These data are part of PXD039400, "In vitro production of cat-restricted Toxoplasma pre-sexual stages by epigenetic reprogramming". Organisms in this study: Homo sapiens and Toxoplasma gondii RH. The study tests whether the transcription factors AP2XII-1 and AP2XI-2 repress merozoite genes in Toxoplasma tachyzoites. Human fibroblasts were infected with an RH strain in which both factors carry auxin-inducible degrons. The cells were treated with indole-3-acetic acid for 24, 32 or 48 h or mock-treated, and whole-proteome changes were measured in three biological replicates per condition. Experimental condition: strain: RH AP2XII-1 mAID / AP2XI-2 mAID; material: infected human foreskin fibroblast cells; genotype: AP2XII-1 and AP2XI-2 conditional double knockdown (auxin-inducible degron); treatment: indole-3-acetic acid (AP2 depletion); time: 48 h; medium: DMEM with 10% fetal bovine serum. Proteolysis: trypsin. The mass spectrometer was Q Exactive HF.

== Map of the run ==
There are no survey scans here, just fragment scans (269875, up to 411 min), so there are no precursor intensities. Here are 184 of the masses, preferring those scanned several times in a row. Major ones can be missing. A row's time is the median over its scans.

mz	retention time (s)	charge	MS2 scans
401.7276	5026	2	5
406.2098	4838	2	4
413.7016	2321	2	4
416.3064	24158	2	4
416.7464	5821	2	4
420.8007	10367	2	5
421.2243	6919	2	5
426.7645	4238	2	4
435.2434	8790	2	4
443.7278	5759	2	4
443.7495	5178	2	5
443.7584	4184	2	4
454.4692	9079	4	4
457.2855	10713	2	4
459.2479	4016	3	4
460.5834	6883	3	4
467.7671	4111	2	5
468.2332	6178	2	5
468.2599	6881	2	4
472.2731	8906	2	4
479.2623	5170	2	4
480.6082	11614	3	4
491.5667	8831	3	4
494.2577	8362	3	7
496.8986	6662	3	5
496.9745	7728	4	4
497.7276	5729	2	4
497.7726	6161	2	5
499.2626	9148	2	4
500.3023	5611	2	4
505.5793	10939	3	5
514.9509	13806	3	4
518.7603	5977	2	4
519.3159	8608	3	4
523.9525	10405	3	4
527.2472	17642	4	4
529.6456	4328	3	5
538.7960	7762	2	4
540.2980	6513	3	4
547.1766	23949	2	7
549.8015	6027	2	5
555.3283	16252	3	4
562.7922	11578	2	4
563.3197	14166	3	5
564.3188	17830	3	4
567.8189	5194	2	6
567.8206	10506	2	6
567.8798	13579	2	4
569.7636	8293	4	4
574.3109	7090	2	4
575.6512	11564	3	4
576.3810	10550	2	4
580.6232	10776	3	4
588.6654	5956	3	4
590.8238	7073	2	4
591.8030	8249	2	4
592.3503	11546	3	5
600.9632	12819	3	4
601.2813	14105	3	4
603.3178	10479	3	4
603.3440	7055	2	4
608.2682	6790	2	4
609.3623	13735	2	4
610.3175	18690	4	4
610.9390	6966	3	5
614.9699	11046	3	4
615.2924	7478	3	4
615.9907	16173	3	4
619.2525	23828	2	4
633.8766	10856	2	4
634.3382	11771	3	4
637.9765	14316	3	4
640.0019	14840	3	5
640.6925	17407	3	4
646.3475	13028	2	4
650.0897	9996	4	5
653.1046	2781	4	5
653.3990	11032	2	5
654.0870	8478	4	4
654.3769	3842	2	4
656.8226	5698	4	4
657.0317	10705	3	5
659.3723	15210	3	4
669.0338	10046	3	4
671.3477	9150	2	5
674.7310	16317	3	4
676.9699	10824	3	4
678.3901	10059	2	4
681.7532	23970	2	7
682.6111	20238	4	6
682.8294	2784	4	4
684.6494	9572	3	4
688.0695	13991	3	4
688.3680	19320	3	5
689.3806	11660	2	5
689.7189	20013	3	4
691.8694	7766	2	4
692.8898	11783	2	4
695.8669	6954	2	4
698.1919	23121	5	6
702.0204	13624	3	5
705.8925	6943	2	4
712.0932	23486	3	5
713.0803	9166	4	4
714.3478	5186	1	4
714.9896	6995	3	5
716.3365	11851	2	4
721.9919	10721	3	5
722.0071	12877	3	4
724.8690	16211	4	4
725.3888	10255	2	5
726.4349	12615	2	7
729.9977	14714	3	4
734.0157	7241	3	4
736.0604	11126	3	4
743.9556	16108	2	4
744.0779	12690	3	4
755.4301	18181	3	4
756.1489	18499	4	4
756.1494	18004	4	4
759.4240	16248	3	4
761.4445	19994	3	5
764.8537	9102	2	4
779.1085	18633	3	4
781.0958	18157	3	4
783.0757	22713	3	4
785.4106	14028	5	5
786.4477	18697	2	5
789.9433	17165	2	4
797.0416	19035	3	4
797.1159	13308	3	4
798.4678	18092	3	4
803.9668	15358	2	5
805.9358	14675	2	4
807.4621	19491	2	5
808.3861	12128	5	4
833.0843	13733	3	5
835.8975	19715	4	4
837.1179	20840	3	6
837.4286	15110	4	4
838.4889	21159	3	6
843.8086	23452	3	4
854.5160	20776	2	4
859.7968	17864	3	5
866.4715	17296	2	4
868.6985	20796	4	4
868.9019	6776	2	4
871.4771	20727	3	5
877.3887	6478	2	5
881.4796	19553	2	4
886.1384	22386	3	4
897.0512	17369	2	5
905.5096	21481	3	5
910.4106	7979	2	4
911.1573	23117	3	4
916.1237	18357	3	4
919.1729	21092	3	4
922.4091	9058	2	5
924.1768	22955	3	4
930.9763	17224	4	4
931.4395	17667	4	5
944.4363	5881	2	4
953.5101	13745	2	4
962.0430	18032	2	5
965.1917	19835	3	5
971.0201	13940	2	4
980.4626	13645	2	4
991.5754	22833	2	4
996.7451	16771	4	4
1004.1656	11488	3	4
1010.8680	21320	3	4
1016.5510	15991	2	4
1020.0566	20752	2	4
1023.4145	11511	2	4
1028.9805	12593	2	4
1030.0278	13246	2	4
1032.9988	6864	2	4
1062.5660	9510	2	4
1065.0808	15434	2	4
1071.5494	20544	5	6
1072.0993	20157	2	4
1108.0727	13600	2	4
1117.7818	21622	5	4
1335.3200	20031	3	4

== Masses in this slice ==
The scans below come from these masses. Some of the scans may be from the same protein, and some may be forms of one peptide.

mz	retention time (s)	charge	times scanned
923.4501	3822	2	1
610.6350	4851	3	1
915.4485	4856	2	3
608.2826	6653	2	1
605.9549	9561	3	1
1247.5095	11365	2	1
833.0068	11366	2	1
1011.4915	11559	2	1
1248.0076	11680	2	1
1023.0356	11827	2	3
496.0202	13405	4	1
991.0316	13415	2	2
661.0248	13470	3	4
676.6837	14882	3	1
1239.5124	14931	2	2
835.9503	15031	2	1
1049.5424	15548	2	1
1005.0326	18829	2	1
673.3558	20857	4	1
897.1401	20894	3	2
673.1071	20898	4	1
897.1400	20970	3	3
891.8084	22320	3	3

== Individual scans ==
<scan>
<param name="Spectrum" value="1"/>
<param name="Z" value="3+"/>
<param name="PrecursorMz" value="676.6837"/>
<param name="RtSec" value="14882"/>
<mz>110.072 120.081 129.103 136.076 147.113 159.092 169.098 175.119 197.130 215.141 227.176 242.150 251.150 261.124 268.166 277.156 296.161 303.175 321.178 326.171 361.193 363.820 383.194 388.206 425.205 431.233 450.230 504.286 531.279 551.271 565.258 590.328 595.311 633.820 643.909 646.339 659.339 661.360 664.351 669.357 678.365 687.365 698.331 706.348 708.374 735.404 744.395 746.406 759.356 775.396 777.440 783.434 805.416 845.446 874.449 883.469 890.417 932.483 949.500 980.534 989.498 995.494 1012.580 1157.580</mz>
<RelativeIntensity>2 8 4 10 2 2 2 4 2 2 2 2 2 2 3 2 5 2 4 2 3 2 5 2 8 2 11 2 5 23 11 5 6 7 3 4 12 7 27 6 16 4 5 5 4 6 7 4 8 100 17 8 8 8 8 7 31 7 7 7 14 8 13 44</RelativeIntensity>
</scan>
Candidates:
* [Gln->pyro-Glu]-QIAELGIYPAVDPLDSTSR - almost certain
From: ATP synthase subunit beta (BN1205_072870, A0A0F7UVN4, Toxoplasma gondii)
Peak annotations: y7 (775.396) | y11 (1157.580) | y8 (890.417) | y9 (989.498) | y4 (450.230) | y5 (565.258) | imm. Y (136.076) | b4 (425.205) | b6 (595.311) | internal PAVD (383.194) | b3 (296.161) | y13-H2O++ (708.374) | y1 (175.119) | a3 (268.166) | a2 (197.130) | internal GIYP (431.233) | internal PA (169.098) | y7++ (388.206) | internal DPL (326.171) | internal YP (261.124) | internal IY (277.156)

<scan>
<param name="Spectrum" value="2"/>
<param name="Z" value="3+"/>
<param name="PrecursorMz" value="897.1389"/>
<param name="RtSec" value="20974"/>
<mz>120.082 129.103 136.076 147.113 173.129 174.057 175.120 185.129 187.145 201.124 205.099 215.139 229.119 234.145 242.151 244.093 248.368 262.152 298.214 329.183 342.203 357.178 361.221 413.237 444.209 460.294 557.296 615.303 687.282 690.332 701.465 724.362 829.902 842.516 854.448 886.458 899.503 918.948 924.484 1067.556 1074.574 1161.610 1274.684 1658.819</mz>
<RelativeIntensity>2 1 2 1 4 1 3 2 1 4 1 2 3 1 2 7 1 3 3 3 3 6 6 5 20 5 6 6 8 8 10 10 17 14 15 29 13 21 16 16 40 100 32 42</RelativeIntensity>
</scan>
Candidates:
* SLQDIIAILGM[Oxidation]DELSEEDKLVVSR - almost certain
From: ATP synthase subunit beta (BN1205_072870, A0A0F7UVN4, Toxoplasma gondii)
Peak annotations: y10 (1161.610) | y15-CH4SO (1658.819) | y9 (1074.574) | y11 (1274.684) | b4 (444.209) | y6 (701.465) | internal QD (244.093) | y3 (361.221) | b5 (557.296) | internal LQD (357.178) | y4 (460.294) | a2 (173.129) | b2 (201.124) | internal DI (229.119) | internal IIA (298.214) | y1 (175.120) | b3 (329.183) | y2 (262.152) | internal DII (342.203) | internal LQ (242.151) | internal IA (185.129)

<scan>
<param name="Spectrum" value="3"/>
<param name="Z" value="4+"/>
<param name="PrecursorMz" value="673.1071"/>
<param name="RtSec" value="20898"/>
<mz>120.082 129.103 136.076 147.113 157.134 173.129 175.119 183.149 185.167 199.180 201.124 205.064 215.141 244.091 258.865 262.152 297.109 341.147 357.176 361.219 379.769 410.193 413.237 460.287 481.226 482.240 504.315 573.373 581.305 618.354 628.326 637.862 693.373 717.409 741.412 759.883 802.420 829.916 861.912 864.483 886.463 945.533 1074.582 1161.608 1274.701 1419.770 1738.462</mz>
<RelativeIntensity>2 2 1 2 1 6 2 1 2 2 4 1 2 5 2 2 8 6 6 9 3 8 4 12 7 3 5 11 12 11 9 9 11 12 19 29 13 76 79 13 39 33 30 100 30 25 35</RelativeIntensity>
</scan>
Same neutral mass as scan 2, in a different charge state. Recurring here: scan 2's b2, y1, y2, y3, y4, y9, y10 and y11.
Candidates:
* SLQDIIAILGM[Oxidation]DELSEEDKLVVSR - almost certain
From: ATP synthase subunit beta (BN1205_072870, A0A0F7UVN4, Toxoplasma gondii)
Peak annotations: y10 (1161.608) | y15++ (861.912) | y15-CH4SO++ (829.916) | y8 (945.533) | y11 (1274.701) | y9 (1074.582) | y13++ (759.883) | b7 (741.412) | y10++ (581.305) | y4 (460.287) | y12-H2O++ (693.373) | y5 (573.373) | y11++ (637.862) | y3 (361.219) | a2 (173.129) | internal LQD (357.176) | internal QD (244.091) | internal DIIA (413.237) | b2 (201.124) | y1 (175.119) | y2 (262.152) | internal GM[Oxidation] (205.064)

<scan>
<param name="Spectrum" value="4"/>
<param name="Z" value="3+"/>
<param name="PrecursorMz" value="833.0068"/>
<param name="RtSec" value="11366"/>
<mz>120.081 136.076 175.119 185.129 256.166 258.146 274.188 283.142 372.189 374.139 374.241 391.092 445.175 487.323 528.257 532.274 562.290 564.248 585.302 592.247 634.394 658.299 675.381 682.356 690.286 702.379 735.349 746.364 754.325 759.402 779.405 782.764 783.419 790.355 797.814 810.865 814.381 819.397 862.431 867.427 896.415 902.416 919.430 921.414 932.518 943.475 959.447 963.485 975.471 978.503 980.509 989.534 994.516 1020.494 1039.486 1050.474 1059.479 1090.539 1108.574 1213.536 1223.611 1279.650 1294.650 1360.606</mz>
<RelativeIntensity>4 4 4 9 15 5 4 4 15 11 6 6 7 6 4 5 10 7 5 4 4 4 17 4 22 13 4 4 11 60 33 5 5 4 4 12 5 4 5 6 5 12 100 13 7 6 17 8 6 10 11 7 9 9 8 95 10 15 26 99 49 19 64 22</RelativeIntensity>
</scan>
Candidates:
* GEC[Carbamidomethyl]DDLPEM[Oxidation]AFYMC[Carbamidomethyl]GGLEEVR as its M+3 isotope - highly likely
From: ATP synthase subunit beta (BN1205_072870, A0A0F7UVN4, Toxoplasma gondii)
Peak annotations: y8 (919.430) | y10 (1213.536) | y9 (1050.474) | y7 (759.402) | y11 (1360.606) | y6 (702.379) | internal PEM[Oxidation] (374.139) | internal PEM[Oxidation]A (445.175) | internal C[Carbamidomethyl]DD (391.092) | y4 (532.274) | internal PEM[Oxidation]AF (592.247) | y2 (274.188) | imm. Y (136.076) | y1 (175.119) | imm. F (120.081)

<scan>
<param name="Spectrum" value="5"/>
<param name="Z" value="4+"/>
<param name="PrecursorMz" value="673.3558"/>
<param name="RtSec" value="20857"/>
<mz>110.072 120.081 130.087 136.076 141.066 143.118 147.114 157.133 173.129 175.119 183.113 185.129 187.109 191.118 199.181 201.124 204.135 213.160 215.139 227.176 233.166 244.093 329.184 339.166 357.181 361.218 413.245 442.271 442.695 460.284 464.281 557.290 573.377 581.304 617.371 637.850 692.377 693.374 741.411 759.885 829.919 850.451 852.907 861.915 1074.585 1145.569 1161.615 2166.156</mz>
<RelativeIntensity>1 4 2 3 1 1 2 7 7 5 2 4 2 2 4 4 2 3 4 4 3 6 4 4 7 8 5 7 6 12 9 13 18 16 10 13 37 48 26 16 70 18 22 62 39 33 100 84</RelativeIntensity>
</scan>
Candidates:
* SLQDIIAILGM[Oxidation]DELSEEDKLVVSR as its M+1 isotope - almost certain
From: ATP synthase subunit beta (BN1205_072870, A0A0F7UVN4, Toxoplasma gondii)
Peak annotations: y10 (1161.615) | y15-CH4SO++ (829.919) | y15++ (861.915) | y12-H2O++ (693.374) | y9 (1074.585) | b7 (741.411) | y15-H2O++ (852.907) | y5 (573.377) | y13++ (759.885) | y10++ (581.304) | y11++ (637.850) | b5 (557.290) | y4 (460.284) | y3 (361.218) | y4-H2O (442.271) | internal IA-CO (157.133) | a2 (173.129) | internal QD (244.093) | y1 (175.119) | b3 (329.184) | internal IA (185.129) | b2 (201.124) | internal II (227.176) | internal II-CO (199.181) | internal LV (213.160) | internal VS (187.109) | b2-H2O (183.113)

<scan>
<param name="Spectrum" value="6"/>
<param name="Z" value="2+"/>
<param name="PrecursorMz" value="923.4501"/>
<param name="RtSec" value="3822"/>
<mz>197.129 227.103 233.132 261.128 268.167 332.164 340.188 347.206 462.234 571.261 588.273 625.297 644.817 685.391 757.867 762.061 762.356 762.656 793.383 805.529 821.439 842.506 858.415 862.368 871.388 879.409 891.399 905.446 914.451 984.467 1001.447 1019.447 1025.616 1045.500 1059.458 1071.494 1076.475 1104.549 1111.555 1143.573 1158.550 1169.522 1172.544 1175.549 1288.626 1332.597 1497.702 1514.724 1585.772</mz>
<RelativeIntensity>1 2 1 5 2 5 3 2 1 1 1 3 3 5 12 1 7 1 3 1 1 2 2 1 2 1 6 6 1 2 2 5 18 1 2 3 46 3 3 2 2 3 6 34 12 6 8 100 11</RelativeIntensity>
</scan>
Candidates:
* M[Oxidation]LAPEIVGQEHYDTAR - almost certain
From: ATP synthase subunit beta (BN1205_072870, A0A0F7UVN4, Toxoplasma gondii)
Peak annotations: y13 (1514.724) | y9 (1076.475) | y10 (1175.549) | y11 (1288.626) | y13++ (757.867) | y14 (1585.772) | y13-NH3 (1497.702) | y6 (762.356) | y7 (891.399) | b2 (261.128) | b3 (332.164) | y8 (1019.447) | y14++ (793.383) | y5 (625.297) | y11++ (644.817) | internal PEI (340.188) | y3 (347.206) | y8-H2O (1001.447) | y9-NH3 (1059.458) | internal PE (227.103) | b3-CH4SO (268.167) | parent-H2O++ (914.451) | a2 (233.132) | y10++ (588.273) | b2-CH4SO (197.129) | y4 (462.234)

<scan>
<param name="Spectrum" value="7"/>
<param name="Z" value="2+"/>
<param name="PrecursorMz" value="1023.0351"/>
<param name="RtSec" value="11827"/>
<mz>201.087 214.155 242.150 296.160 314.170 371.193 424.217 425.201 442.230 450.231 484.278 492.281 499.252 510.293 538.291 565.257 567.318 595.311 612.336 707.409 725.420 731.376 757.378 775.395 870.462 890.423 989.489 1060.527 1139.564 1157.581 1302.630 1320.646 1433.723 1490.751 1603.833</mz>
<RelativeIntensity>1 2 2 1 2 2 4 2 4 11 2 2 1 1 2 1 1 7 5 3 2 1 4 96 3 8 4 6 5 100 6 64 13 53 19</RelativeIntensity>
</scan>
Against scan 1, this peptide measures about 17.03 Da heavier. The peaks in common include that scan's y4, y5, y7, y8, y9 and y11. Moved by the same mass: scan 1's b4 to 442.230, b6 to 612.336.
Candidates:
* QIAELGIYPAVDPLDSTSR - almost certain
From: ATP synthase subunit beta (BN1205_072870, A0A0F7UVN4, Toxoplasma gondii)
Peak annotations: y11 (1157.581) | y7 (775.395) | y12 (1320.646) | y14 (1490.751) | y15 (1603.833) | y13 (1433.723) | y4 (450.231) | y8 (890.423) | b6-NH3 (595.311) | y12-H2O (1302.630) | y10 (1060.527) | b6 (612.336) | y11-H2O (1139.564) | y7-H2O (757.378) | b4-H2O (424.217) | y9 (989.489) | b4 (442.230) | b7-H2O (707.409) | b4-NH3 (425.201) | b7 (725.420) | internal AELG (371.193) | b5-NH3 (538.291) | a2 (214.155) | internal IAE (314.170) | b2 (242.150) | b3-NH3 (296.160) | y5 (565.257) | internal AE (201.087)

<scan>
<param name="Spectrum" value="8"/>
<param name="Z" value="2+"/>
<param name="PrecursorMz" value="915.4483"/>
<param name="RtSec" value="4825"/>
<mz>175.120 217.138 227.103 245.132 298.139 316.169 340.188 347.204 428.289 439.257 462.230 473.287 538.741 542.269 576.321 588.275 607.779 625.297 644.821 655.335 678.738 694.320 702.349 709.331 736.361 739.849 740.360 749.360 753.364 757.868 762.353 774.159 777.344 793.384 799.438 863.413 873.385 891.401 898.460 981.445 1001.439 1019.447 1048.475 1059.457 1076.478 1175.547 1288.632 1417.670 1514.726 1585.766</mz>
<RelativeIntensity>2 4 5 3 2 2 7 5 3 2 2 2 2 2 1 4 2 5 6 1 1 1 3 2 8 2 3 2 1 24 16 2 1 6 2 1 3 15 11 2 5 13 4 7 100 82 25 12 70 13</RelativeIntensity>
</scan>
Compared with scan 6, this peptide measures about 16.00 Da lighter. The peaks in common include that scan's y10, y10++, y11, y11++, y13, y13++, y14 and y14++. Shifted by that mass: that scan's b3 to 316.169.
Candidates:
* MLAPEIVGQEHYDTAR - almost certain
From: ATP synthase subunit beta (BN1205_072870, A0A0F7UVN4, Toxoplasma gondii)
Peak annotations: y9 (1076.478) | y10 (1175.547) | y13 (1514.726) | y11 (1288.632) | y13++ (757.868) | y6 (762.353) | y7 (891.401) | y8 (1019.447) | y14 (1585.766) | y12 (1417.670) | y9-NH3 (1059.457) | internal PEI (340.188) | y11++ (644.821) | y14++ (793.384) | y3 (347.204) | y8-H2O (1001.439) | internal PE (227.103) | y5 (625.297) | y10++ (588.275) | a2 (217.138) | y7-H2O (873.385) | b2 (245.132) | y4 (462.230) | internal APE (298.139) | y9++ (538.741) | internal PEIV (439.257) | y13-NH3++ (749.360) | b3 (316.169) | y12++ (709.331) | b5 (542.269) | y1 (175.120)

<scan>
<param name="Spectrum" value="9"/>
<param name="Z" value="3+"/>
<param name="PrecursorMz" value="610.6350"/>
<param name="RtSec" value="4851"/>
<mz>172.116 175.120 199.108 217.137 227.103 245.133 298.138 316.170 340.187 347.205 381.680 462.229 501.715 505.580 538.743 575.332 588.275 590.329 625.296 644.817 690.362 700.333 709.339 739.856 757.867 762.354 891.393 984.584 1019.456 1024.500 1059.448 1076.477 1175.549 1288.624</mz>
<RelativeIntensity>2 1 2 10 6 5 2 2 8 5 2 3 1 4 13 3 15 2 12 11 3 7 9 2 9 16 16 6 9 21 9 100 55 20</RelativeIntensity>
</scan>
The same neutral mass as scan 8, at another charge and at about the same time. The peaks in common include scan 8's y9, y9++, y10, y10++, y11, y11++, y12++ and y13++.
Candidates:
* MLAPEIVGQEHYDTAR - almost certain
From: ATP synthase subunit beta (BN1205_072870, A0A0F7UVN4, Toxoplasma gondii)
Peak annotations: y9 (1076.477) | y10 (1175.549) | y11 (1288.624) | y6 (762.354) | y7 (891.393) | y10++ (588.275) | y9++ (538.743) | y5 (625.296) | y11++ (644.817) | a2 (217.137) | y12++ (709.339) | y9-NH3 (1059.448) | y8 (1019.456) | y13++ (757.867) | internal PEI (340.187) | y12-H2O++ (700.333) | internal PE (227.103) | b2 (245.133) | y3 (347.205) | y13+++ (505.580) | y4 (462.229) | internal PE-CO (199.108) | internal APE (298.138) | b3 (316.170) | y6++ (381.680) | y8-NH3++ (501.715) | y1 (175.120)

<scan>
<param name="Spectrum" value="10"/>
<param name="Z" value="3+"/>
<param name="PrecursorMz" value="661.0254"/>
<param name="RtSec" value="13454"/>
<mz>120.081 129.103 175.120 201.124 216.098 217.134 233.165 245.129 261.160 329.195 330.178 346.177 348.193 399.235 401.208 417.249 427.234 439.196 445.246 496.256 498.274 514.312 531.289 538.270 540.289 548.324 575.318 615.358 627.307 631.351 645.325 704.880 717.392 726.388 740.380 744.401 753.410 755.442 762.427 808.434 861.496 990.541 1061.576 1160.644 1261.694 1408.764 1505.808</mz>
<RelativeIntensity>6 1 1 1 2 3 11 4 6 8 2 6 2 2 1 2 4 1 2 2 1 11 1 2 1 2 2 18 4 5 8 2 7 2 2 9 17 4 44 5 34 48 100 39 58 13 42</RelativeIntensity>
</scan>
Candidates:
* FLSQPFTVAEVFTGKPGR - almost certain
From: ATP synthase subunit beta (BN1205_072870, A0A0F7UVN4, Toxoplasma gondii)
Peak annotations: y10 (1061.576) | y12 (1261.694) | y9 (990.541) | y7 (762.427) | y14 (1505.808) | y11 (1160.644) | y8 (861.496) | y6 (615.358) | y14++ (753.410) | y13 (1408.764) | a2 (233.165) | y5 (514.312) | y3 (329.195) | internal PFTVAE (645.325) | imm. F (120.081) | internal PFT (346.177) | b2 (261.160) | y15-H2O++ (808.434) | y12++ (631.351) | internal PF (245.129) | internal PF-CO (217.134) | internal PFTV (445.246) | b3-H2O (330.178) | internal SQ (216.098) | y13++ (704.880) | b3 (348.193) | y1 (175.120) | internal LS (201.124) | y10++ (531.289)

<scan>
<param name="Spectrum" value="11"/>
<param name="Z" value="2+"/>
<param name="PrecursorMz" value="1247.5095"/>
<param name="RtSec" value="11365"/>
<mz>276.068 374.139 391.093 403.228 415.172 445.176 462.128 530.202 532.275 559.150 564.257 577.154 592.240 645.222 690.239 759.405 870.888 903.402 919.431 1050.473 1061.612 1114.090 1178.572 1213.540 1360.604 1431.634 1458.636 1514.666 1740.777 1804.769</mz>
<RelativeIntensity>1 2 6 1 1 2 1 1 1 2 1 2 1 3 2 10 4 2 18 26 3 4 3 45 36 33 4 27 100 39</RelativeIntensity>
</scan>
Candidates:
* GEC[Carbamidomethyl]DDLPEM[Oxidation]AFYMC[Carbamidomethyl]GGLEEVR - almost certain
From: ATP synthase subunit beta (BN1205_072870, A0A0F7UVN4, Toxoplasma gondii)
Peak annotations: y15-CH4SO (1740.777) | y10 (1213.540) | y15 (1804.769) | y11 (1360.604) | y12 (1431.634) | y9 (1050.473) | y8 (919.431) | y7 (759.405) | internal C[Carbamidomethyl]DD (391.093) | internal PEM[Oxidation] (374.139) | b6 (690.239) | b5-H2O (559.150) | b5 (577.154) | internal PEM[Oxidation]A (445.176) | internal PEM[Oxidation]AF (592.240) | y4 (532.275) | b4 (462.128) | y3 (403.228)

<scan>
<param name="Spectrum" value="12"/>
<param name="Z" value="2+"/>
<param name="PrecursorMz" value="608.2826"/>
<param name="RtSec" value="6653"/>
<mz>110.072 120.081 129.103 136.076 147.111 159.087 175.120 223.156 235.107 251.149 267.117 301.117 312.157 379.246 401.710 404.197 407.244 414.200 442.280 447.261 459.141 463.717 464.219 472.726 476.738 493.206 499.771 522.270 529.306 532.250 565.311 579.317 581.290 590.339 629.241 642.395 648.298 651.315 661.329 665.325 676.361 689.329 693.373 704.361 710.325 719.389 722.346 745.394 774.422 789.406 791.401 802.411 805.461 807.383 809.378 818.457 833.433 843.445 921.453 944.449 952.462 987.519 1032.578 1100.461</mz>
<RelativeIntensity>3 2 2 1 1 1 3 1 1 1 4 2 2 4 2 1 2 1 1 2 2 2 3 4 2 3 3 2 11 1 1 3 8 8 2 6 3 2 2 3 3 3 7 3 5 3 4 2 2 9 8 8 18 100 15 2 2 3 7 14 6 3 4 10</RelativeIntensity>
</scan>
Candidates:
* MYMNFPVDAK - about even
From: ARF1-directed GTPase-activating protein,putative (BN1205_020380, A0A125YTE6, Toxoplasma gondii), if the peptide is right
Peak annotations: y5 (529.306) | y8 (921.453) | a2 (267.117) | y6 (676.361) | y1-H2O (129.103) | imm. F (120.081) | imm. Y (136.076) | y1 (147.111)

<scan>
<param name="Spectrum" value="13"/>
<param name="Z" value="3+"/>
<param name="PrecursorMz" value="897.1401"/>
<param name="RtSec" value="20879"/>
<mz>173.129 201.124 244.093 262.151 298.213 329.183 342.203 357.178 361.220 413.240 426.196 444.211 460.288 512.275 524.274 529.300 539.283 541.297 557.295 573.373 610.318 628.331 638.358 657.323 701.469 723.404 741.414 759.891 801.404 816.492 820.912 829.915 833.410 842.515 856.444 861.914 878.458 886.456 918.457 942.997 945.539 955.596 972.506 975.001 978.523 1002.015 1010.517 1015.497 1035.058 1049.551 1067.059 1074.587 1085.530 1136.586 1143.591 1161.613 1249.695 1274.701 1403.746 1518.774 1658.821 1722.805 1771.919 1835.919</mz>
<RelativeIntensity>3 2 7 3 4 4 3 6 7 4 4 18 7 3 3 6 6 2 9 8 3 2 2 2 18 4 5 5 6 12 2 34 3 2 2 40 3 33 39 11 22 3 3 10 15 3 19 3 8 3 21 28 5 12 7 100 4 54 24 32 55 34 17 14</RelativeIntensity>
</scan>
The same neutral mass as scan 3, at another charge and at about the same time. Shared peaks include scan 3's y4, y5, y8, y9, y10, y11, y13++ and y15++.
Candidates:
* SLQDIIAILGM[Oxidation]DELSEEDKLVVSR - almost certain
From: ATP synthase subunit beta (BN1205_072870, A0A0F7UVN4, Toxoplasma gondii)
Peak annotations: y10 (1161.613) | y15-CH4SO (1658.821) | y11 (1274.701) | y15++ (861.914) | y16++ (918.457) | y15 (1722.805) | y15-CH4SO++ (829.915) | y16-CH4SO++ (886.456) | y13 (1518.774) | y9 (1074.587) | y12 (1403.746) | y8 (945.539) | y19++ (1067.059) | y18++ (1010.517) | y6 (701.469) | b4 (444.211) | y16-CH4SO (1771.919) | y18-CH4SO++ (978.523) | y16 (1835.919) | y7 (816.492) | y17-CH4SO++ (942.997) | y17++ (975.001) | b5 (557.295) | y19-CH4SO++ (1035.058) | y5 (573.373) | y4 (460.288) | y10-H2O (1143.591) | y3 (361.220) | internal QD (244.093) | internal LQD (357.178) | b5-H2O (539.283) | y14-CH4SO++ (801.404) | a5 (529.300) | y13++ (759.891) | b7 (741.414) | internal DIIA (413.240) | b7-H2O (723.404) | b3 (329.183) | b4-H2O (426.196) | internal IIA (298.213) | a2 (173.129) | y14++ (833.410) | internal DII (342.203) | y18-NH3++ (1002.015) | y2 (262.151) | b2 (201.124)

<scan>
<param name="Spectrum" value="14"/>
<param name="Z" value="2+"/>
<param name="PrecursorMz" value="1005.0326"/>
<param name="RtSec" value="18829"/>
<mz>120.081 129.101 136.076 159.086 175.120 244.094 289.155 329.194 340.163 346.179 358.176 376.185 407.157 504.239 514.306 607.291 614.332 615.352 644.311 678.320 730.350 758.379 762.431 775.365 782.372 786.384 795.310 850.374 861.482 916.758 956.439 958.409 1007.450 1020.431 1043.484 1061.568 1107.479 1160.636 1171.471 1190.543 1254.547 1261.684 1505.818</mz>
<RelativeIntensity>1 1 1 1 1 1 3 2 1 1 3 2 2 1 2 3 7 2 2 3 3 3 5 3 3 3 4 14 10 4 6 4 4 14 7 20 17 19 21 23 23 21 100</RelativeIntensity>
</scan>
Relative to scan 10, the neutral mass is about 28.00 Da heavier. The peaks in common include that scan's y5, y6, y7, y8, y10, y11, y12 and y14. Shifted by that mass: scan 10's b2 to 289.155, b3 to 376.185.
Candidates:
* [Formyl]-FLSQPFTVAEVFTGKPGR - more likely than not
From: ATP synthase subunit beta (BN1205_072870, A0A0F7UVN4, Toxoplasma gondii), if the peptide is right
Peak annotations: y14 (1505.818) | y12 (1261.684) | y10 (1061.568) | y11 (1160.636) | y8 (861.482) | y7 (762.431) | b6-H2O (730.350) | b3-H2O (358.176) | b2 (289.155) | y5 (514.306) | y6 (615.352) | b3 (376.185) | y3 (329.194) | b4 (504.239) | y1 (175.120) | imm. F (120.081)

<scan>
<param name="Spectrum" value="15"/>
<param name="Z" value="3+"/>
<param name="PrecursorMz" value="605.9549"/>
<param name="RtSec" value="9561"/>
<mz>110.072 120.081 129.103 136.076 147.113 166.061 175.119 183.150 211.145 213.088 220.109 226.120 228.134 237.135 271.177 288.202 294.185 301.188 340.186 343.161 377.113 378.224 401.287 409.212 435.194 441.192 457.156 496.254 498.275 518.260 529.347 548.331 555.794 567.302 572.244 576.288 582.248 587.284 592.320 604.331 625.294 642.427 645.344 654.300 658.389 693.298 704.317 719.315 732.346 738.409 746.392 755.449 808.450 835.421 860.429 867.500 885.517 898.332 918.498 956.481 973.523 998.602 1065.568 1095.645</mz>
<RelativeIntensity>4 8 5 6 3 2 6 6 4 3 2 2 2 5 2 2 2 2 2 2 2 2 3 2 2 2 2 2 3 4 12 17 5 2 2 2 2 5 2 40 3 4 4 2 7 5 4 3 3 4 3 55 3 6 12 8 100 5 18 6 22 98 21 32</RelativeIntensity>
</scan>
Candidates:
* SC[Carbamidomethyl]EMDKFYPEQLLR - almost certain
From: ARF1-directed GTPase-activating protein,putative (BN1205_020380, A0A125YTE6, Toxoplasma gondii)
Peak annotations: y6 (755.449) | y8 (1065.568) | y7 (918.498) | y4 (529.347) | imm. F (120.081) | y5 (658.389) | y1 (175.119) | imm. Y (136.076) | b7 (898.332) | y6-NH3 (738.409) | y3 (401.287) | y6++ (378.224) | y2 (288.202) | b3 (377.113) | y2-NH3 (271.177)

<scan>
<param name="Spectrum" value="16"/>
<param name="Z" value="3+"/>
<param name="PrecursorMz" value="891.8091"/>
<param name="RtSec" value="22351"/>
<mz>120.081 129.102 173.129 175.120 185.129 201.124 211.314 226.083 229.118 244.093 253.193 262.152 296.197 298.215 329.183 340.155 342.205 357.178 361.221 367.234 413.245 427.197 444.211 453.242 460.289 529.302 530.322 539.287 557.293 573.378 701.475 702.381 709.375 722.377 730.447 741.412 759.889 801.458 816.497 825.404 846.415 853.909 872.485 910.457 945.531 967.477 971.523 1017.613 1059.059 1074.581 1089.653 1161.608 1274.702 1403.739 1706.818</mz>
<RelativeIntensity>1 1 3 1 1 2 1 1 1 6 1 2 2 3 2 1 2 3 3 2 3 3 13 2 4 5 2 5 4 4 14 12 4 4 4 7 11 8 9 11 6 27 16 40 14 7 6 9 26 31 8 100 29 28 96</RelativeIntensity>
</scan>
Against scan 2, the neutral mass is about 15.99 Da lighter. The peaks in common include scan 2's y1, y2, y3, y4, y6, y9, y10 and y11.
Candidates:
* SLQDIIAILGMDELSEEDKLVVSR - almost certain
From: ATP synthase subunit beta (BN1205_072870, A0A0F7UVN4, Toxoplasma gondii)
Peak annotations: y10 (1161.608) | y15 (1706.818) | y16++ (910.457) | y9 (1074.581) | y11 (1274.702) | y12 (1403.739) | y15++ (853.909) | y19++ (1059.059) | y6 (701.475) | y8 (945.531) | b4 (444.211) | y12++ (702.381) | y13++ (759.889) | y14++ (825.404) | y7 (816.497) | b7 (741.412) | internal QD (244.093) | b5-H2O (539.287) | a5 (529.302) | y4 (460.289) | y5 (573.378) | b5 (557.293) | internal LQD (357.178) | a2 (173.129) | y3 (361.221) | internal IIA (298.215) | b3 (329.183) | b2 (201.124) | y2 (262.152) | internal DII (342.205) | internal IA (185.129) | y1 (175.120) | internal DI (229.118)

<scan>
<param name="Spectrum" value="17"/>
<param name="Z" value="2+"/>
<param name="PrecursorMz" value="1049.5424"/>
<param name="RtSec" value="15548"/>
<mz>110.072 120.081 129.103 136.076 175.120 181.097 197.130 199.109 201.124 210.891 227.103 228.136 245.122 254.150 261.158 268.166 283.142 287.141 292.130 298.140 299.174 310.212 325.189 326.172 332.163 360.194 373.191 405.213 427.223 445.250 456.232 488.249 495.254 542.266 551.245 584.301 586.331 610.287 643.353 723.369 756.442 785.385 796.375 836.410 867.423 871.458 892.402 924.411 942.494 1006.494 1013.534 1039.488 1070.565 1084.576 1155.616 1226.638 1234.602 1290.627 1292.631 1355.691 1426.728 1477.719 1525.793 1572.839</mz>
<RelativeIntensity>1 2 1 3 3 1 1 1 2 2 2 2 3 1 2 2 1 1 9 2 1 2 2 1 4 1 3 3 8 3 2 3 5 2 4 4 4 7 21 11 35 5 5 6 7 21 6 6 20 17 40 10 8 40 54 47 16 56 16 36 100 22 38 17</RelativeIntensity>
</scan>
Candidates:
* QLGC[Carbamidomethyl]GRALSALGAAHFGAGAGR - less likely
From: Scavenger receptor cysteine-rich domain-containing protein SCART1 (SCART1, Q4G0T1, Homo sapiens), if the peptide is right
Peak annotations: y16 (1426.728) | y13 (1155.616) | y12 (1084.576) | b15-H2O++ (723.369) | b12-NH3++ (584.301) | y6 (488.249) | y1 (175.120) | imm. F (120.081) | y4 (360.194) | imm. H (110.072) | b3 (299.174)

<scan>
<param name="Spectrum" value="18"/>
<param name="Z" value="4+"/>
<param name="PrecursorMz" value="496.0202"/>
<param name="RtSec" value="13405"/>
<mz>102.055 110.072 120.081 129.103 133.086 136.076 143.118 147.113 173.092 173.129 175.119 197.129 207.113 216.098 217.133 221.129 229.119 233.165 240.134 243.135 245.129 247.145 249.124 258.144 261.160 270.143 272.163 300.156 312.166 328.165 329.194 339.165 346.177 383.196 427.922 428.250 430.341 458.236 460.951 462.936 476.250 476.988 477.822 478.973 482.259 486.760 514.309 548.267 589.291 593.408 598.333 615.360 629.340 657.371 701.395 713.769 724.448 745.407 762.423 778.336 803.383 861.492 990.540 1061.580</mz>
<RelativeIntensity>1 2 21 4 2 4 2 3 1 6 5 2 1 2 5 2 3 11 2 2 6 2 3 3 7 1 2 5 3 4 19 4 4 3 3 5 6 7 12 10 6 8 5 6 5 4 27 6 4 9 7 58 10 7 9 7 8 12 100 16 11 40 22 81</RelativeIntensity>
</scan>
The same neutral mass as scan 10, at another charge. Recurring here: scan 10's y1, y3, y5, y6, y7, y8, y9 and y10.
Candidates:
* FLSQPFTVAEVFTGKPGR - almost certain
From: ATP synthase subunit beta (BN1205_072870, A0A0F7UVN4, Toxoplasma gondii)
Peak annotations: y7 (762.423) | y10 (1061.580) | y6 (615.360) | y8 (861.492) | y5 (514.309) | y9 (990.540) | imm. F (120.081) | y3 (329.194) | y7-NH3 (745.407) | a2 (233.165) | y6-NH3 (598.333) | b2 (261.160) | b4-H2O (458.236) | b4 (476.250) | internal PF (245.129) | internal VAE (300.156) | internal PF-CO (217.133) | y1 (175.119) | internal PFT-H2O (328.165) | internal PFT (346.177) | internal FT (249.124) | y3-NH3 (312.166) | internal EV (229.119) | internal SQ (216.098) | internal TVA (272.163) | internal FT-CO (221.129) | internal VF (247.145) | imm. E (102.055)

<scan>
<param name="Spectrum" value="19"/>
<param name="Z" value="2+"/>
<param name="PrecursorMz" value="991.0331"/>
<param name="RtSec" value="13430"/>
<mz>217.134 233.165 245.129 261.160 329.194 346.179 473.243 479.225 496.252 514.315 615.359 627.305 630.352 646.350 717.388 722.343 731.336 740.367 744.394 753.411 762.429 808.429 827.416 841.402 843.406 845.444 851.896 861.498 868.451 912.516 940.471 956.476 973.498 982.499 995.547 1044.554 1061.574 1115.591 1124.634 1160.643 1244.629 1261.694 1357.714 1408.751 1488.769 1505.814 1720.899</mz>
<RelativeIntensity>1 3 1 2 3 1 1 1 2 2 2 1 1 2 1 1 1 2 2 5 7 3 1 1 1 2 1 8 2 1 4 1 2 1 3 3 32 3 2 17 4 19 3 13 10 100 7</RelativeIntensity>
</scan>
Same neutral mass as scan 18, in a different charge state and at about the same time. The peaks in common include that scan's b2, y3, y5, y6, y7, y8 and y10.
Candidates:
* FLSQPFTVAEVFTGKPGR - almost certain
From: ATP synthase subunit beta (BN1205_072870, A0A0F7UVN4, Toxoplasma gondii)
Peak annotations: y14 (1505.814) | y10 (1061.574) | y12 (1261.694) | y11 (1160.643) | y13 (1408.751) | y8 (861.498) | y16 (1720.899) | y7 (762.429) | y14++ (753.411) | y15-H2O++ (808.429) | y10-NH3 (1044.554) | y3 (329.194) | a2 (233.165) | b2 (261.160) | y6 (615.359) | y5 (514.315) | internal PF (245.129) | internal PFT (346.179) | internal PF-CO (217.134)

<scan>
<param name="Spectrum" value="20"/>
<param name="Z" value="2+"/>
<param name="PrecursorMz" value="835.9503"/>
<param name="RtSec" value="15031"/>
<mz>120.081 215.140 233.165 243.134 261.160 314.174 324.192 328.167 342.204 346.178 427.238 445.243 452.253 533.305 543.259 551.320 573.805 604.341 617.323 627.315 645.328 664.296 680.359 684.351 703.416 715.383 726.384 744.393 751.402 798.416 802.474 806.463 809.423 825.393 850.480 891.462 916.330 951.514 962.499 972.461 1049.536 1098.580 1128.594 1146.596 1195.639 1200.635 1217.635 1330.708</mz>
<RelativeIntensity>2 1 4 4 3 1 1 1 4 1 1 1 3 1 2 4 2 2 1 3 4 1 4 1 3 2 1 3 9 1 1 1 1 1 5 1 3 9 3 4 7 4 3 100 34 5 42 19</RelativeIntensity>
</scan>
Compared with scan 19, this peptide measures about 310.17 Da lighter. The peaks in common include that scan's b2. Shifted by that mass: that scan's y7 to 452.253 (y4 here), y8 to 551.320 (y5 here), y10 to 751.402 (y7 here), y11 to 850.480 (y8 here), y12 to 951.514 (y9 here).
Candidates:
* FLSQPFTVAEVFTGK - almost certain
From: ATP synthase subunit beta (BN1205_072870, A0A0F7UVN4, Toxoplasma gondii)
Peak annotations: y11 (1195.639) | y9 (951.514) | y7 (751.402) | y8 (850.480) | a2 (233.165) | internal PFTVAE (645.328) | y6 (680.359) | y10 (1098.580) | y5 (551.320) | b2 (261.160) | y4 (452.253) | imm. F (120.081) | internal PFT (346.178) | internal PFTV (445.243) | internal PFT-H2O (328.167) | y5-H2O (533.305)

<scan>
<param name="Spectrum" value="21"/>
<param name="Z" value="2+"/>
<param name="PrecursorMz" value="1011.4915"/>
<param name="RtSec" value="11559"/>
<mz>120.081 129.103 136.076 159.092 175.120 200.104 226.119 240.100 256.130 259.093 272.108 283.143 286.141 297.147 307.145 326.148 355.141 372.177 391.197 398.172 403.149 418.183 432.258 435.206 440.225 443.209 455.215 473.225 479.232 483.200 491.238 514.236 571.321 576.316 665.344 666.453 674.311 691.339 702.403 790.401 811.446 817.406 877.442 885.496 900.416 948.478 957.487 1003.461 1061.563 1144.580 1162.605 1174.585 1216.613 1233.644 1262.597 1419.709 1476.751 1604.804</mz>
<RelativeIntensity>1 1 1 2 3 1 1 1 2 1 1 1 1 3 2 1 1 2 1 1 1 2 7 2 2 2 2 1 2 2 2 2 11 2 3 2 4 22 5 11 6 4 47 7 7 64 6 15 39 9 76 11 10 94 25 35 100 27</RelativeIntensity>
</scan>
Candidates:
* MSAQQGWATLASVGSDAVSR - almost certain
From: ARF1-directed GTPase-activating protein,putative (BN1205_020380, A0A125YTE6, Toxoplasma gondii)
Peak annotations: y15 (1476.751) | y13 (1233.644) | y12 (1162.605) | y10 (948.478) | y9 (877.442) | y11 (1061.563) | y16 (1604.804) | y7 (691.339) | y8 (790.401) | y13-NH3 (1216.613) | y4 (432.258) | y7-NH3 (674.311) | y1 (175.120) | imm. W (159.092) | internal QGWA (443.209) | internal DAV (286.141) | b3-H2O (272.108) | internal AQ (200.104)

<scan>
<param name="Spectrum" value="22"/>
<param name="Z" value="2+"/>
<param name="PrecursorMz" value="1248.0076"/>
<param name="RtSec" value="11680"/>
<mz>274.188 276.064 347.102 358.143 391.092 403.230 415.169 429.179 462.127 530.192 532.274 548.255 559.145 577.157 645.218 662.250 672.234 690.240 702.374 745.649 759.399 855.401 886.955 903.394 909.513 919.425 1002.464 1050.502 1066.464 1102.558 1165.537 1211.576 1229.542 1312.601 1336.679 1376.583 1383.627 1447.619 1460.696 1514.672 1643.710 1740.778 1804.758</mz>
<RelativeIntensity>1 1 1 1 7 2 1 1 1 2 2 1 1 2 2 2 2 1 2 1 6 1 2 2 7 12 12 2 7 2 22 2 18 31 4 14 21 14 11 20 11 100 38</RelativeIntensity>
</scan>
Candidates:
* GEC[Carbamidomethyl]DDLPEMAFYM[Oxidation]C[Carbamidomethyl]GGLEEVR as its M+1 isotope - almost certain
From: ATP synthase subunit beta (BN1205_072870, A0A0F7UVN4, Toxoplasma gondii)
Peak annotations: y15-CH4SO (1740.778) | y15 (1804.758) | y11-CH4SO (1312.601) | y10-CH4SO (1165.537) | y12-CH4SO (1383.627) | y13-CH4SO (1514.672) | y10 (1229.542) | y12 (1447.619) | y11 (1376.583) | y8 (919.425) | y9-CH4SO (1002.464) | y14-CH4SO (1643.710) | internal C[Carbamidomethyl]DD (391.092) | y9 (1066.464) | y7 (759.399) | b5 (577.157) | y6 (702.374) | y3 (403.230) | y4 (532.274) | b6-H2O (672.234) | b5-H2O (559.145) | b4 (462.127) | internal PEM (358.143) | internal PEMA (429.179) | b6 (690.240) | b3 (347.102) | y2 (274.188)

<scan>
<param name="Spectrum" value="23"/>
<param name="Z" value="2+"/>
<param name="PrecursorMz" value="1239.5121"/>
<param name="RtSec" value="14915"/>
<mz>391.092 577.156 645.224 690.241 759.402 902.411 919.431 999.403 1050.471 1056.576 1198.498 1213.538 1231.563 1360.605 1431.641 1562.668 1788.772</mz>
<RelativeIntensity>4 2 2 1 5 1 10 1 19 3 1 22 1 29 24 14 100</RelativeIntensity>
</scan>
Against scan 11, the neutral mass is about 15.99 Da lighter. Recurring here: that scan's b5, b6, y7, y8, y9, y10, y11 and y12. Shifted by that mass: that scan's y15 to 1788.772.
Candidates:
* GEC[Carbamidomethyl]DDLPEMAFYMC[Carbamidomethyl]GGLEEVR - highly likely
From: ATP synthase subunit beta (BN1205_072870, A0A0F7UVN4, Toxoplasma gondii)
Peak annotations: y15 (1788.772) | y11 (1360.605) | y12 (1431.641) | y10 (1213.538) | y9 (1050.471) | y13 (1562.668) | y8 (919.431) | y7 (759.402) | internal C[Carbamidomethyl]DD (391.092) | b5 (577.156) | b6 (690.241) | y8-NH3 (902.411)

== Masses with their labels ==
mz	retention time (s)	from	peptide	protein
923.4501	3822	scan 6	M[Oxidation]LAPEIVGQEHYDTAR	ATP synthase subunit beta (A0A0F7UVN4)
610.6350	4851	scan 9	MLAPEIVGQEHYDTAR	ATP synthase subunit beta (A0A0F7UVN4)
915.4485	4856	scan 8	MLAPEIVGQEHYDTAR	ATP synthase subunit beta (A0A0F7UVN4)
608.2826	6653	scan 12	MYMNFPVDAK (uncertain)	ARF1-directed GTPase-activating protein,putative (A0A125YTE6), if the peptide is right
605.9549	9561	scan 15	SC[Carbamidomethyl]EMDKFYPEQLLR	ARF1-directed GTPase-activating protein,putative (A0A125YTE6)
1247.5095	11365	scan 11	GEC[Carbamidomethyl]DDLPEM[Oxidation]AFYMC[Carbamidomethyl]GGLEEVR	ATP synthase subunit beta (A0A0F7UVN4)
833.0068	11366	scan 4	GEC[Carbamidomethyl]DDLPEM[Oxidation]AFYMC[Carbamidomethyl]GGLEEVR as its M+3 isotope	ATP synthase subunit beta (A0A0F7UVN4)
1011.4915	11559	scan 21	MSAQQGWATLASVGSDAVSR	ARF1-directed GTPase-activating protein,putative (A0A125YTE6)
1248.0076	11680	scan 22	GEC[Carbamidomethyl]DDLPEMAFYM[Oxidation]C[Carbamidomethyl]GGLEEVR as its M+1 isotope	ATP synthase subunit beta (A0A0F7UVN4)
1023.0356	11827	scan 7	QIAELGIYPAVDPLDSTSR	ATP synthase subunit beta (A0A0F7UVN4)
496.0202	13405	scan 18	FLSQPFTVAEVFTGKPGR	ATP synthase subunit beta (A0A0F7UVN4)
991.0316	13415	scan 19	FLSQPFTVAEVFTGKPGR	ATP synthase subunit beta (A0A0F7UVN4)
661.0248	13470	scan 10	FLSQPFTVAEVFTGKPGR	ATP synthase subunit beta (A0A0F7UVN4)
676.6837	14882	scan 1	[Gln->pyro-Glu]-QIAELGIYPAVDPLDSTSR	ATP synthase subunit beta (A0A0F7UVN4)
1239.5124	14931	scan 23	GEC[Carbamidomethyl]DDLPEMAFYMC[Carbamidomethyl]GGLEEVR	ATP synthase subunit beta (A0A0F7UVN4)
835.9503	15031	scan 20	FLSQPFTVAEVFTGK	ATP synthase subunit beta (A0A0F7UVN4)
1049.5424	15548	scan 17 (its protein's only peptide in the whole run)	QLGC[Carbamidomethyl]GRALSALGAAHFGAGAGR (only a guess)	SCART1, if the peptide is right (rests on one peptide)
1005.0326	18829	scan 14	[Formyl]-FLSQPFTVAEVFTGKPGR (uncertain)	ATP synthase subunit beta (A0A0F7UVN4), if the peptide is right
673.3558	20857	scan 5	SLQDIIAILGM[Oxidation]DELSEEDKLVVSR as its M+1 isotope	ATP synthase subunit beta (A0A0F7UVN4)
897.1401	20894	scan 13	SLQDIIAILGM[Oxidation]DELSEEDKLVVSR	ATP synthase subunit beta (A0A0F7UVN4)
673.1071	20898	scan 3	SLQDIIAILGM[Oxidation]DELSEEDKLVVSR	ATP synthase subunit beta (A0A0F7UVN4)
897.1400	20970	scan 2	SLQDIIAILGM[Oxidation]DELSEEDKLVVSR	ATP synthase subunit beta (A0A0F7UVN4)
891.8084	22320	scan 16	SLQDIIAILGMDELSEEDKLVVSR	ATP synthase subunit beta (A0A0F7UVN4)

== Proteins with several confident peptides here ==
- Scans 1, 2, 3, 4, 5, 6, 7, 8, 9, 10, 11, 13, 16, 18, 19, 20, 22 and 23: 6 peptides of ATP synthase subunit beta (BN1205_072870, A0A0F7UVN4, Toxoplasma gondii). These scans cover residues 417-451, 462-485, 492-509 and 526-546 of its 560 residues. Scan 14 may belong here too.
- Scans 15 and 21: 2 peptides of ARF1-directed GTPase-activating protein,putative (BN1205_020380, A0A125YTE6, Toxoplasma gondii). These scans cover residues 140-153 and 474-493 of its 501 residues. Scan 12 may belong here too.